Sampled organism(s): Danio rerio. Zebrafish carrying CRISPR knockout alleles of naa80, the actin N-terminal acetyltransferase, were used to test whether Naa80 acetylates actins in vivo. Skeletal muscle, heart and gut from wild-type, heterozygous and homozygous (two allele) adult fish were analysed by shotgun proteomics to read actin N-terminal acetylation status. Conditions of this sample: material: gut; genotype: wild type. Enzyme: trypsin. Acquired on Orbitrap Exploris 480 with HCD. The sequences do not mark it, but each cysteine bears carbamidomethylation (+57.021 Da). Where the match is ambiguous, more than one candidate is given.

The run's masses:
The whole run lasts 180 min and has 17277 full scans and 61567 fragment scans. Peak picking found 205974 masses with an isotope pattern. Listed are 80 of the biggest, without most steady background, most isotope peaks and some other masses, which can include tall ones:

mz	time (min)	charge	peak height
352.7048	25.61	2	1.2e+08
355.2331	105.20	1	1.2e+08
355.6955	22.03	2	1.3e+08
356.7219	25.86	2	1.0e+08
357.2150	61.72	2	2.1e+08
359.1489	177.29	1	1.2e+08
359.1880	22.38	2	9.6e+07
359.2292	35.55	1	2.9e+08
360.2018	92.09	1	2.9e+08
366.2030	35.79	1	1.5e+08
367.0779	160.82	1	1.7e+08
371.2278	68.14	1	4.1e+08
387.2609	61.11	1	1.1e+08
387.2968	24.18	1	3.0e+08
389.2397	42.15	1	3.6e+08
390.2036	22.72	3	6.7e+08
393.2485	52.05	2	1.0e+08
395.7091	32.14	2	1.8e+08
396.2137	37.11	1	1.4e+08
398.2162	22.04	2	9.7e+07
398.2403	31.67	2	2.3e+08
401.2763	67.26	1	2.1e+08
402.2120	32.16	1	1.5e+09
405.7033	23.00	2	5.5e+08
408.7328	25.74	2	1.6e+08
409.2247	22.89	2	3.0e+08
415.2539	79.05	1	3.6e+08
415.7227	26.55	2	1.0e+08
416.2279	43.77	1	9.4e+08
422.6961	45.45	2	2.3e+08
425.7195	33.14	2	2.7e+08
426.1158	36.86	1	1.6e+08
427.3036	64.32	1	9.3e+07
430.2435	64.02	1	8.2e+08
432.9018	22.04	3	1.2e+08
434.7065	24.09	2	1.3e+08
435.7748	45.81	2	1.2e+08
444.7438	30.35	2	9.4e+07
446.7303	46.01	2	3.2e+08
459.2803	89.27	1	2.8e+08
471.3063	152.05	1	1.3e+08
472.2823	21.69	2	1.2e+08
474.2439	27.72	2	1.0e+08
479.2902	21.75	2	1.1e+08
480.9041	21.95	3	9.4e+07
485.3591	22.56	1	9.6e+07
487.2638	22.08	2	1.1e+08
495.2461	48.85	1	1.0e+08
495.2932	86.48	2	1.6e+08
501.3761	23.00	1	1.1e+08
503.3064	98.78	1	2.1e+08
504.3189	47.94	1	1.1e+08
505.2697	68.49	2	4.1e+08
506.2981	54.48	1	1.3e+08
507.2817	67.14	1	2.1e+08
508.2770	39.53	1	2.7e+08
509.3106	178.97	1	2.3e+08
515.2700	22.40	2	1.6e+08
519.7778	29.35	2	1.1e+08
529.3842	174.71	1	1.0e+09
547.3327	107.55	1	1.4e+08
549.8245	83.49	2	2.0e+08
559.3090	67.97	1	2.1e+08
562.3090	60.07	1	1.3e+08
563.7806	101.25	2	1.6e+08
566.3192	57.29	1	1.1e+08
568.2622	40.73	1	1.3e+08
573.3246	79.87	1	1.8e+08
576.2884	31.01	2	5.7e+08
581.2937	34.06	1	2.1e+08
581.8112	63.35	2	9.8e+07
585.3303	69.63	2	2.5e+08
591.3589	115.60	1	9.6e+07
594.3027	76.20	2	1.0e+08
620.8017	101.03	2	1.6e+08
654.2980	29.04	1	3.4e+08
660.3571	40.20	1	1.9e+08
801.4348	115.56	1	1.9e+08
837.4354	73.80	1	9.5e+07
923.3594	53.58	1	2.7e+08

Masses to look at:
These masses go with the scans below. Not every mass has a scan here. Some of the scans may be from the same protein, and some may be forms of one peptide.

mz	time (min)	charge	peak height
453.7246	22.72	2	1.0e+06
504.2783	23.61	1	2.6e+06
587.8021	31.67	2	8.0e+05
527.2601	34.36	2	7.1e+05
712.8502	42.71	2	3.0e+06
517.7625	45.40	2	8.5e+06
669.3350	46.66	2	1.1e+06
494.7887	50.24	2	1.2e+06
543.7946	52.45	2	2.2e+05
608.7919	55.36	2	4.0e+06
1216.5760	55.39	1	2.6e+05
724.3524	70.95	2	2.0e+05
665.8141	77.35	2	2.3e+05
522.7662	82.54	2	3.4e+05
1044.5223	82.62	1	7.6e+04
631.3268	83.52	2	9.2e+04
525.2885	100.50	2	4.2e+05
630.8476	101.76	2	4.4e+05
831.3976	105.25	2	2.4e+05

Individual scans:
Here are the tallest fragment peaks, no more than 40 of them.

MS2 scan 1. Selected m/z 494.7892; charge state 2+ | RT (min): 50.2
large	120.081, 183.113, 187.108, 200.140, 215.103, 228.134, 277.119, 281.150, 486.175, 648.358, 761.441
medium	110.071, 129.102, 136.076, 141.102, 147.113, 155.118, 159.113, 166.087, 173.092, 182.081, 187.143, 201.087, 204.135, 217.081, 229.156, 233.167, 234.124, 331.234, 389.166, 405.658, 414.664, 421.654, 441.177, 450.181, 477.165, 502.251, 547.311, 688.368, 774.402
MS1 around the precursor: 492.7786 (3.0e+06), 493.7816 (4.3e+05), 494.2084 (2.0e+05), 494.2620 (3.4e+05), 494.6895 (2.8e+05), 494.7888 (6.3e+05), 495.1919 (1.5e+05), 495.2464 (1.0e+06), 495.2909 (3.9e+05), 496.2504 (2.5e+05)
Best match: NIITTDAIK
How sure: high
Source protein: Apolipoprotein Bb, tandem duplicate 1 isoform X1 (apobb.1, A0A8M2B7H0)
Annotation:
147.113 → y1 +K
331.234 → y3 +AI
547.311 → y5 +TD
648.358 → y6 +T
761.441 → y7 +I
228.134 → b2 +NI
129.102 → y1-H2O
200.140 → a2
389.166 → int TTDA

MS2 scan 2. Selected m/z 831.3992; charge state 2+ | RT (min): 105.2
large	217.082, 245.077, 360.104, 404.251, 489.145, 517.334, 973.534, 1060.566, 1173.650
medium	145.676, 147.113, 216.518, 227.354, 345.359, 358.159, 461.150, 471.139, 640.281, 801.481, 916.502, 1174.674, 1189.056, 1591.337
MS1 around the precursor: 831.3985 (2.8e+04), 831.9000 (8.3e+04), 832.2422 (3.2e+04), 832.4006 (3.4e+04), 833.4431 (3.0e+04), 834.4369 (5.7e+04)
Best match: DEDEISGDGNLLGSIK
How sure: high
Source protein: Apolipoprotein Bb, tandem duplicate 1 isoform X1 (apobb.1, A0A8M2B7H0)
Annotation:
147.113 → y1 +K
404.251 → y4 +GSI
517.334 → y5 +L
801.481 → y8 +GNL
916.502 → y9 +D
973.534 → y10 +G
1060.566 → y11 +S
1173.650 → y12 +I
245.077 → b2 +DE
360.104 → b3 +D
489.145 → b4 +E
471.139 → b4-H2O
217.082 → a2
461.150 → a4
358.159 → int DEI

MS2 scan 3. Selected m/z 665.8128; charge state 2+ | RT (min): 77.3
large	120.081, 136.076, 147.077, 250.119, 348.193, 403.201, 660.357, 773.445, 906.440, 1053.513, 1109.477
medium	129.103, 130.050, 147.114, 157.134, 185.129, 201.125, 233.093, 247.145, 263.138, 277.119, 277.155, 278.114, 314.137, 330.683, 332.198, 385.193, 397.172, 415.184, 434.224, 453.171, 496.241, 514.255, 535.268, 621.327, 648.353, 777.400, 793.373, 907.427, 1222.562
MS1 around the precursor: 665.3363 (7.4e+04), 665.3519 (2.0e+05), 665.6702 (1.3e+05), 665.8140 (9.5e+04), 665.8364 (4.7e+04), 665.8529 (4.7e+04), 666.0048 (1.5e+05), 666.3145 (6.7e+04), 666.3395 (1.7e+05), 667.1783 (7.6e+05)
Best match: NYFEEITTGEK
How sure: high
Source protein: Apolipoprotein Bb, tandem duplicate 1 isoform X1 (apobb.1, A0A8M2B7H0)
Annotation:
147.114 → y1 +K
434.224 → y4 +TGE
535.268 → y5 +T
648.353 → y6 +I
777.400 → y7 +E
906.440 → y8 +E
1053.513 → y9 +F
278.114 → b2 +NY
129.103 → y1-H2O
250.119 → a2
120.081 → imm F
136.076 → imm Y

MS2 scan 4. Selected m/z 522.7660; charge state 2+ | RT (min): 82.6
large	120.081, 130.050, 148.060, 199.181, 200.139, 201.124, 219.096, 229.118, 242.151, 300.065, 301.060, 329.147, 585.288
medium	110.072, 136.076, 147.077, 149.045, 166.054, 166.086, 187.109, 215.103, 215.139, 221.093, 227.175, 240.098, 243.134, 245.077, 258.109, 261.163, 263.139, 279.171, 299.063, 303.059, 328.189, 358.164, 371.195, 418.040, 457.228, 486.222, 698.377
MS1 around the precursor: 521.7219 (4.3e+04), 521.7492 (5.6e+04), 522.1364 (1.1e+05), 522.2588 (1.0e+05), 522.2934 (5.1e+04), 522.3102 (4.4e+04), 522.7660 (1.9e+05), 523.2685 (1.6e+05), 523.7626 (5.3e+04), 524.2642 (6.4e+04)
Best match: VDLEQIQAE
How sure: high
Source protein: Apolipoprotein Bb, tandem duplicate 1 isoform X1 (apobb.1, A0A8M2B7H0)
Annotation:
148.060 → y1 +E
219.096 → y2 +A
215.103 → b2 +VD
328.189 → b3 +L
457.228 → b4 +E
585.288 → b5 +Q
698.377 → b6 +I
130.050 → y1-H2O
329.147 → y3-H2O
187.109 → a2
371.195 → int LEQ
486.222 → int DLEQ

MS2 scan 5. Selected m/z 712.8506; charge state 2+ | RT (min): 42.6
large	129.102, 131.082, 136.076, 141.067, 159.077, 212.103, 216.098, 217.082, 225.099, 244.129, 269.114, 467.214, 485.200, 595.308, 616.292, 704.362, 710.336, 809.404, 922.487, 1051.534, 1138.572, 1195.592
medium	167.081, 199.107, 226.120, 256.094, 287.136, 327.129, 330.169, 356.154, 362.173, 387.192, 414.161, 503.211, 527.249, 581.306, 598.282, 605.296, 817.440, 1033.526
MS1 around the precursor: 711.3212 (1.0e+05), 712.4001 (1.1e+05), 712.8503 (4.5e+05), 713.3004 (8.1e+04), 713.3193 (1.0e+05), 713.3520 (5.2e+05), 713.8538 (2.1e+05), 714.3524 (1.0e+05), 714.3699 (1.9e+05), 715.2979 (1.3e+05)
Best match: ASAGSELVDKPTYS
How sure: high
Source protein: Apolipoprotein Bb, tandem duplicate 1 isoform X1 (apobb.1, A0A8M2B7H0)
Annotation:
269.114 → y2 +YS
467.214 → y4 +PT
595.308 → y5 +K
710.336 → y6 +D
809.404 → y7 +V
922.487 → y8 +L
1051.534 → y9 +E
1138.572 → y10 +S
1195.592 → y11 +G
159.077 → b2 +AS
287.136 → b4 +AG
503.211 → b6 +SE
616.292 → b7 +L
1033.526 → y9-H2O
141.067 → b2-H2O
212.103 → b3-H2O
356.154 → b5-H2O
485.200 → b6-H2O
598.282 → b7-H2O
131.082 → a2
199.107 → int PT
216.098 → int SAG
217.082 → int SE
244.129 → int DK
330.169 → int SEL
362.173 → int PTY
136.076 → imm Y

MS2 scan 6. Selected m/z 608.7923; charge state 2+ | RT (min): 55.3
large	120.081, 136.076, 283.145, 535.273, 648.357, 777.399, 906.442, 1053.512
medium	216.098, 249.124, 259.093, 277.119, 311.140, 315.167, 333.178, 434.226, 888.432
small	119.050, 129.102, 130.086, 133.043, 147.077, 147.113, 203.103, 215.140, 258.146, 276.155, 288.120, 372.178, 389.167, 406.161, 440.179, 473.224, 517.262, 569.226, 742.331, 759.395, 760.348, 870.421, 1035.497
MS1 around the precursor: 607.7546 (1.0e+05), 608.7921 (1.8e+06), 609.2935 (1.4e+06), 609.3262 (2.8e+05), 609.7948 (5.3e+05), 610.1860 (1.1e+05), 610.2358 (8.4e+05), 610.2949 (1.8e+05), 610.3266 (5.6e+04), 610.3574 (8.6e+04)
Relative to scan 3, the neutral mass is about 114.04 Da lighter. The peaks in common include scan 3's y1, y4, y5, y6, y7, y8 and y9.
Best match: YFEEITTGEK
How sure: high
Source protein: Apolipoprotein Bb, tandem duplicate 1 isoform X1 (apobb.1, A0A8M2B7H0)
Annotation:
147.113 → y1 +K
276.155 → y2 +E
333.178 → y3 +G
434.226 → y4 +T
535.273 → y5 +T
648.357 → y6 +I
777.399 → y7 +E
906.442 → y8 +E
1053.512 → y9 +F
311.140 → b2 +YF
440.179 → b3 +E
569.226 → b4 +E
129.102 → y1-H2O
130.086 → y1-NH3
258.146 → y2-H2O
315.167 → y3-H2O
517.262 → y5-H2O
759.395 → y7-H2O
888.432 → y8-H2O
1035.497 → y9-H2O
283.145 → a2
203.103 → int TT
215.140 → int IT
249.124 → int FE-CO
259.093 → int EE
277.119 → int FE
288.120 → int TGE
372.178 → int EEI
389.167 → int TTGE
406.161 → int FEE
473.224 → int EEIT
120.081 → imm F
136.076 → imm Y

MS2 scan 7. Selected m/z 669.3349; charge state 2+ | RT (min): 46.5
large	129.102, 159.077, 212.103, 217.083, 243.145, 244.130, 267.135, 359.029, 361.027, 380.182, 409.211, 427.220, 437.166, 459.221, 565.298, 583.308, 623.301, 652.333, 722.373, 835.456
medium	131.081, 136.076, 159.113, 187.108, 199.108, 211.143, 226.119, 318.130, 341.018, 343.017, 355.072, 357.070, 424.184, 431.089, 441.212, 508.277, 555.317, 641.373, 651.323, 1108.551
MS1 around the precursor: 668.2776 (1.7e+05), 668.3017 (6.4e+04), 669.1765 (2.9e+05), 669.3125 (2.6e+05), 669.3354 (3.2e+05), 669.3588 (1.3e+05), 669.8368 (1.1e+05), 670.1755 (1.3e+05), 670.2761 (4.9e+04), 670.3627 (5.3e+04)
Relative to scan 5, the neutral mass is about 87.03 Da lighter. The peaks in common include that scan's b2. Shifted by that mass: scan 5's y4 to 380.182 (y3 here), y5 to 508.277 (y4 here), y6 to 623.301 (y5 here), y7 to 722.373 (y6 here), y8 to 835.456 (y7 here).
Best match: ASAGSELVDKPTY
How sure: high
Source protein: Apolipoprotein Bb, tandem duplicate 1 isoform X1 (apobb.1, A0A8M2B7H0)
Annotation:
380.182 → y3 +PTY
508.277 → y4 +K
623.301 → y5 +D
722.373 → y6 +V
835.456 → y7 +L
1108.551 → y10 +GSE
159.077 → b2 +AS
212.103 → b3-H2O
131.081 → a2
136.076 → imm Y

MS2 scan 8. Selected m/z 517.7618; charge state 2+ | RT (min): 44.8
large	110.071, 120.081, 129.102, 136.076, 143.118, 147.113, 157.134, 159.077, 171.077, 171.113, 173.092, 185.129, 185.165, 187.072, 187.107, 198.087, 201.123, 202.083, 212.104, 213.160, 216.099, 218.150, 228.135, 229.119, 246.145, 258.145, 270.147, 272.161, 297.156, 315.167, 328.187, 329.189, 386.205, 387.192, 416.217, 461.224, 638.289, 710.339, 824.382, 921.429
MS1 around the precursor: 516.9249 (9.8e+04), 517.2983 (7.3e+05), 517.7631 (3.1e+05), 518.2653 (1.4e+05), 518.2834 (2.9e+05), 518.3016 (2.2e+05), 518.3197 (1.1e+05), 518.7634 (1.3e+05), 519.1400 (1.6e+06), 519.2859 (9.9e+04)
Best match: IPNFETDAK
How sure: high
Source protein: Apolipoprotein Bb, tandem duplicate 1 isoform X1 (apobb.1, A0A8M2B7H0)
Annotation:
147.113 → y1 +K
218.150 → y2 +A
710.339 → y6
824.382 → y7 +N
921.429 → y8 +P
461.224 → y8++
129.102 → y1-H2O
201.123 → y2-NH3
315.167 → y3-H2O
416.217 → y4-H2O
120.081 → imm F

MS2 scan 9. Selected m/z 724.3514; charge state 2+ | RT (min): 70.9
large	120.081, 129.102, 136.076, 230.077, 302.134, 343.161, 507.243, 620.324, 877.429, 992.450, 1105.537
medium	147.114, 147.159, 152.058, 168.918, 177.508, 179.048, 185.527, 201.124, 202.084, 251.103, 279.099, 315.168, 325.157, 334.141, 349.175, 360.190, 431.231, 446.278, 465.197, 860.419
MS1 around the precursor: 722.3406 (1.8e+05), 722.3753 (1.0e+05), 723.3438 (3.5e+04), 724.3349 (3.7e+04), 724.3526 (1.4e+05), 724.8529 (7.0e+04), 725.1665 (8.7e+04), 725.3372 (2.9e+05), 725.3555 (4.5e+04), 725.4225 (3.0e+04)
Best match: NDILDQEIGTSDK
How sure: high
Source protein: Apolipoprotein Bb, tandem duplicate 1 isoform X1 (apobb.1, A0A8M2B7H0)
Annotation:
147.114 → y1 +K
349.175 → y3 +SD
507.243 → y5 +GT
620.324 → y6 +I
877.429 → y8 +QE
992.450 → y9 +D
1105.537 → y10 +L
230.077 → b2 +ND
343.161 → b3 +I
129.102 → y1-H2O
325.157 → b3-H2O
202.084 → a2
315.168 → a3

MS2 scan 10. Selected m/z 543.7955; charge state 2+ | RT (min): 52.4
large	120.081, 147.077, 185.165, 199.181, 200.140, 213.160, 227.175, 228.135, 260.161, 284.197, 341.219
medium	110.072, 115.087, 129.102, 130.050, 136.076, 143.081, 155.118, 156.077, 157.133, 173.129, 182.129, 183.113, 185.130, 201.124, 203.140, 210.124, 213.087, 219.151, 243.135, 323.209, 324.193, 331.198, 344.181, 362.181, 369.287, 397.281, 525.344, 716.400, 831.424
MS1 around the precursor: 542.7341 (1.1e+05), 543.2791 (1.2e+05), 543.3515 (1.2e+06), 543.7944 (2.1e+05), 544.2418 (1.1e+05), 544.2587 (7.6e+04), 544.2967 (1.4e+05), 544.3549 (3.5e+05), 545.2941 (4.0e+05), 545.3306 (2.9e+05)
Best match: AALDANGLDVK
How sure: medium
Source protein: Apolipoprotein Bb, tandem duplicate 1 isoform X1 (apobb.1, A0A8M2B7H0), if the peptide is right
Annotation:
716.400 → y7
831.424 → y8 +D
143.081 → b2 +AA
129.102 → y1-H2O
344.181 → y3-NH3
115.087 → a2

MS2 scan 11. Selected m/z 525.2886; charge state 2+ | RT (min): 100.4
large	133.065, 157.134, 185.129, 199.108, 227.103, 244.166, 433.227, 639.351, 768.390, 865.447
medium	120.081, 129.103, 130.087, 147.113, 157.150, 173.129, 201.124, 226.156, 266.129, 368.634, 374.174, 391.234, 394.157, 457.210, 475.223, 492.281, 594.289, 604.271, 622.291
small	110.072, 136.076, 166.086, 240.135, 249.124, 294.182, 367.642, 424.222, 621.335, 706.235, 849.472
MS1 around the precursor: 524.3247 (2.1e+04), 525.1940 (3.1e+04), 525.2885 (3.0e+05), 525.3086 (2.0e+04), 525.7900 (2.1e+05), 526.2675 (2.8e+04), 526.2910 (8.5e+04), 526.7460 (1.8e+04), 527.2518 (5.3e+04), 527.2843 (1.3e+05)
Best match: ALPEFTFPK
How sure: high
Source protein: Apolipoprotein Bb, tandem duplicate 1 isoform X1 (apobb.1, A0A8M2B7H0)
Annotation:
147.113 → y1 +K
244.166 → y2 +P
391.234 → y3 +F
492.281 → y4 +T
639.351 → y5 +F
768.390 → y6 +E
865.447 → y7 +P
433.227 → y7++
185.129 → b2 +AL
129.103 → y1-H2O
130.087 → y1-NH3
226.156 → y2-H2O
621.335 → y5-H2O
424.222 → y7-H2O++
157.134 → a2
199.108 → int PE-CO
227.103 → int PE
249.124 → int FT
374.174 → int PEF
622.291 → int PEFTF
120.081 → imm F

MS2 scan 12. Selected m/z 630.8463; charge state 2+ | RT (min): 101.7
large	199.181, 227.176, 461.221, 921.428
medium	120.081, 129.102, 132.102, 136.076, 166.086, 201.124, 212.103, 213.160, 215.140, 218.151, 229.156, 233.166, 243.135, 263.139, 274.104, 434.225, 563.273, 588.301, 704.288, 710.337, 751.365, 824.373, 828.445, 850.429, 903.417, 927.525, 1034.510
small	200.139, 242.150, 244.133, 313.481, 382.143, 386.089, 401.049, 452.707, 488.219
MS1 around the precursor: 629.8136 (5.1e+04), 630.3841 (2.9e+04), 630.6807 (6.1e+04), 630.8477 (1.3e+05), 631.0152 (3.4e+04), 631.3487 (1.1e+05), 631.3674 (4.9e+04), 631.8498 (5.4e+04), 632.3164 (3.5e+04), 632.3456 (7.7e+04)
Compared with scan 8, this peptide measures about 226.17 Da heavier. Shared peaks include that scan's y2, y6, y7, y8 and y8++.
Best match: LLIPNFETDAK
How sure: high
Source protein: Apolipoprotein Bb, tandem duplicate 1 isoform X1 (apobb.1, A0A8M2B7H0)
Annotation:
218.151 → y2 +AK
434.225 → y4 +TD
563.273 → y5 +E
710.337 → y6 +F
824.373 → y7 +N
921.428 → y8 +P
461.221 → y8++
1034.510 → y9 +I
227.176 → b2 +LL
129.102 → y1-H2O
200.139 → y2-H2O
201.124 → y2-NH3
903.417 → y8-H2O
452.707 → y8-NH3++
199.181 → a2
212.103 → int PN
488.219 → int PNFE
704.288 → int PNFETD
120.081 → imm F

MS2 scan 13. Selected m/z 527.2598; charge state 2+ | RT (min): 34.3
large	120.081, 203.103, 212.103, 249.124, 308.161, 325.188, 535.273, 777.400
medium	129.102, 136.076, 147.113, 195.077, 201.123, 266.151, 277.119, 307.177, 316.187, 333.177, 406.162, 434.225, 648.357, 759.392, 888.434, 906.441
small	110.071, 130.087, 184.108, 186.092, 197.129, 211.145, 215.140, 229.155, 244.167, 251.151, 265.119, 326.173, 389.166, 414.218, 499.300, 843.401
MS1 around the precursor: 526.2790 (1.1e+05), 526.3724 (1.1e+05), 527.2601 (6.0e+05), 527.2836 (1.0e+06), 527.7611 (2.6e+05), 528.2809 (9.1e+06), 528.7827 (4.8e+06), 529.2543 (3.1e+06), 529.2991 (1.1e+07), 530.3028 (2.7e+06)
Against scan 6, this peptide measures about 163.06 Da lighter. Recurring here: scan 6's y1, y3, y4, y5, y6, y7 and y8. Moved by the same mass: scan 6's b3 to 277.119 (b2 here), b4 to 406.162 (b3 here).
Best match: FEEITTGEK
How sure: high
Source protein: Apolipoprotein Bb, tandem duplicate 1 isoform X1 (apobb.1, A0A8M2B7H0)
Annotation:
147.113 → y1 +K
333.177 → y3 +GE
434.225 → y4 +T
535.273 → y5 +T
648.357 → y6 +I
777.400 → y7 +E
906.441 → y8 +E
277.119 → b2 +FE
406.162 → b3 +E
129.102 → y1-H2O
130.087 → y1-NH3
759.392 → y7-H2O
888.434 → y8-H2O
249.124 → a2
197.129 → int IT-H2O
203.103 → int TT
215.140 → int IT
316.187 → int ITT
389.166 → int TTGE
120.081 → imm F

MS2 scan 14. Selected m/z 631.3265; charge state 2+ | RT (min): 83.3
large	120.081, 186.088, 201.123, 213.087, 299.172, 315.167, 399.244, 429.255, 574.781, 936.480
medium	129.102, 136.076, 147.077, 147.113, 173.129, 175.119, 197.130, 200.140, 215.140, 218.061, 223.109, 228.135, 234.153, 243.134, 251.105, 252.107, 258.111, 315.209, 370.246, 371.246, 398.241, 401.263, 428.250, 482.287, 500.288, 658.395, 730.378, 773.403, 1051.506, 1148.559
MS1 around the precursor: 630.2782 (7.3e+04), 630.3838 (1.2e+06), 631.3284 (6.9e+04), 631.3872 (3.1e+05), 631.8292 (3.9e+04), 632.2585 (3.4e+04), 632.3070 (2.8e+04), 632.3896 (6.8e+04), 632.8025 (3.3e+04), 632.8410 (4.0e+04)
Best match: IPDYDLEAGIR
How sure: high
Source protein: Apolipoprotein Bb, tandem duplicate 1 isoform X1 (apobb.1, A0A8M2B7H0)
Annotation:
175.119 → y1 +R
658.395 → y6
936.480 → y8 +YD
1051.506 → y9 +D
1148.559 → y10 +P
574.781 → y10++
136.076 → imm Y

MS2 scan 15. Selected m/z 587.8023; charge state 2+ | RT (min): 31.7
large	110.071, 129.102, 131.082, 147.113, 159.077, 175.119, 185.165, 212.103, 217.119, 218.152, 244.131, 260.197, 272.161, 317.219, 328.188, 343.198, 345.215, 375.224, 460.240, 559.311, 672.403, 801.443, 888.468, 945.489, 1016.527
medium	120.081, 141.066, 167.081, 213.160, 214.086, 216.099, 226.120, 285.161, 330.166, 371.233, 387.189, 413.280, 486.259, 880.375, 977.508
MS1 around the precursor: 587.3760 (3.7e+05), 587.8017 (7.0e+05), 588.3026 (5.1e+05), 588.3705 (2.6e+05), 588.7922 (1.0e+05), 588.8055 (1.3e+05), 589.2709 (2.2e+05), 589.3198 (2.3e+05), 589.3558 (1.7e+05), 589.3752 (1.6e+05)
Against scan 7, the neutral mass is about 163.07 Da lighter. The peaks in common include that scan's b2. Moved by the same mass: that scan's y3 to 217.119 (y2 here), y4 to 345.215 (y3 here), y5 to 460.240 (y4 here), y6 to 559.311 (y5 here), y10 to 945.489 (y9 here).
Best match: ASAGSELVDKPT
How sure: high
Source protein: Apolipoprotein Bb, tandem duplicate 1 isoform X1 (apobb.1, A0A8M2B7H0)
Annotation:
217.119 → y2 +PT
345.215 → y3 +K
460.240 → y4 +D
559.311 → y5 +V
801.443 → y7 +EL
888.468 → y8 +S
945.489 → y9 +G
1016.527 → y10 +A
159.077 → b2 +AS
328.188 → y3-NH3
141.066 → b2-H2O
212.103 → b3-H2O
131.082 → a2
185.165 → int LV-CO
213.160 → int LV
216.099 → int SAG
244.131 → int DK
330.166 → int SEL
343.198 → int VDK
387.189 → int GSEL

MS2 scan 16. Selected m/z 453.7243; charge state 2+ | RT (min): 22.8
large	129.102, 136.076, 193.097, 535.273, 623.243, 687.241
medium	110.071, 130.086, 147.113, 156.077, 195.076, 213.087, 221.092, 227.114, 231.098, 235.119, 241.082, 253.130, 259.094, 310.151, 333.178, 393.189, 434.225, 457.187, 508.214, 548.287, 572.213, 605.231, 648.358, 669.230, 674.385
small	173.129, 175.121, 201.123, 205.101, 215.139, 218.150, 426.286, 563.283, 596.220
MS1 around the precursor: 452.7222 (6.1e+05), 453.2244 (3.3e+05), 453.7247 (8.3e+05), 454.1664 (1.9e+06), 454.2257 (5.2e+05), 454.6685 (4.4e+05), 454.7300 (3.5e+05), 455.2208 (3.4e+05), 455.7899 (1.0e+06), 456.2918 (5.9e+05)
Compared with scan 13, the neutral mass is about 147.07 Da lighter. Recurring here: scan 13's y1, y3, y4, y5 and y6. Moved by the same mass: scan 13's b3 to 259.094 (b2 here).
Best match: EEITTGEK
How sure: high
Source protein: Apolipoprotein Bb, tandem duplicate 1 isoform X1 (apobb.1, A0A8M2B7H0)
Annotation:
147.113 → y1 +K
333.178 → y3 +GE
434.225 → y4 +T
535.273 → y5 +T
648.358 → y6 +I
259.094 → b2 +EE
129.102 → y1-H2O
130.086 → y1-NH3
241.082 → b2-H2O
231.098 → a2

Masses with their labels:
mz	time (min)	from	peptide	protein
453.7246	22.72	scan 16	EEITTGEK	apobb.1
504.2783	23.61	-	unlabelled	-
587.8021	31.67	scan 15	ASAGSELVDKPT	apobb.1
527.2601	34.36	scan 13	FEEITTGEK	apobb.1
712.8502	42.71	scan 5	ASAGSELVDKPTYS	apobb.1
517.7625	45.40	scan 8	IPNFETDAK	apobb.1
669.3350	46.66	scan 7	ASAGSELVDKPTY	apobb.1
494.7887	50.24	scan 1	NIITTDAIK	apobb.1
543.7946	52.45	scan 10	AALDANGLDVK (uncertain)	apobb.1, if the peptide is right
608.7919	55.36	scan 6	YFEEITTGEK	apobb.1
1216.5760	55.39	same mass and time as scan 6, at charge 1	YFEEITTGEK	apobb.1
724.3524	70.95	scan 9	NDILDQEIGTSDK	apobb.1
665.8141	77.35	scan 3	NYFEEITTGEK	apobb.1
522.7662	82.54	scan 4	VDLEQIQAE	apobb.1
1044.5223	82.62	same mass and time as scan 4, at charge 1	VDLEQIQAE	apobb.1
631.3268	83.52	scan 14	IPDYDLEAGIR	apobb.1
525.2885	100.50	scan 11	ALPEFTFPK	apobb.1
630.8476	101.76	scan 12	LLIPNFETDAK	apobb.1
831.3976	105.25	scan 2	DEDEISGDGNLLGSIK	apobb.1

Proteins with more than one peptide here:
- Scans 1, 2, 3, 4, 5, 6, 7, 8, 9, 11, 12, 13, 14, 15 and 16: 15 peptides of Apolipoprotein Bb, tandem duplicate 1 isoform X1 (apobb.1, A0A8M2B7H0). These scans cover residues 1029-1039, 1087-1097, 1151-1159, 1163-1175, 1209-1217, 1315-1328, 1378-1388, 1418-1433 and 1464-1472 of its 3739 residues. Scan 10 may belong here too.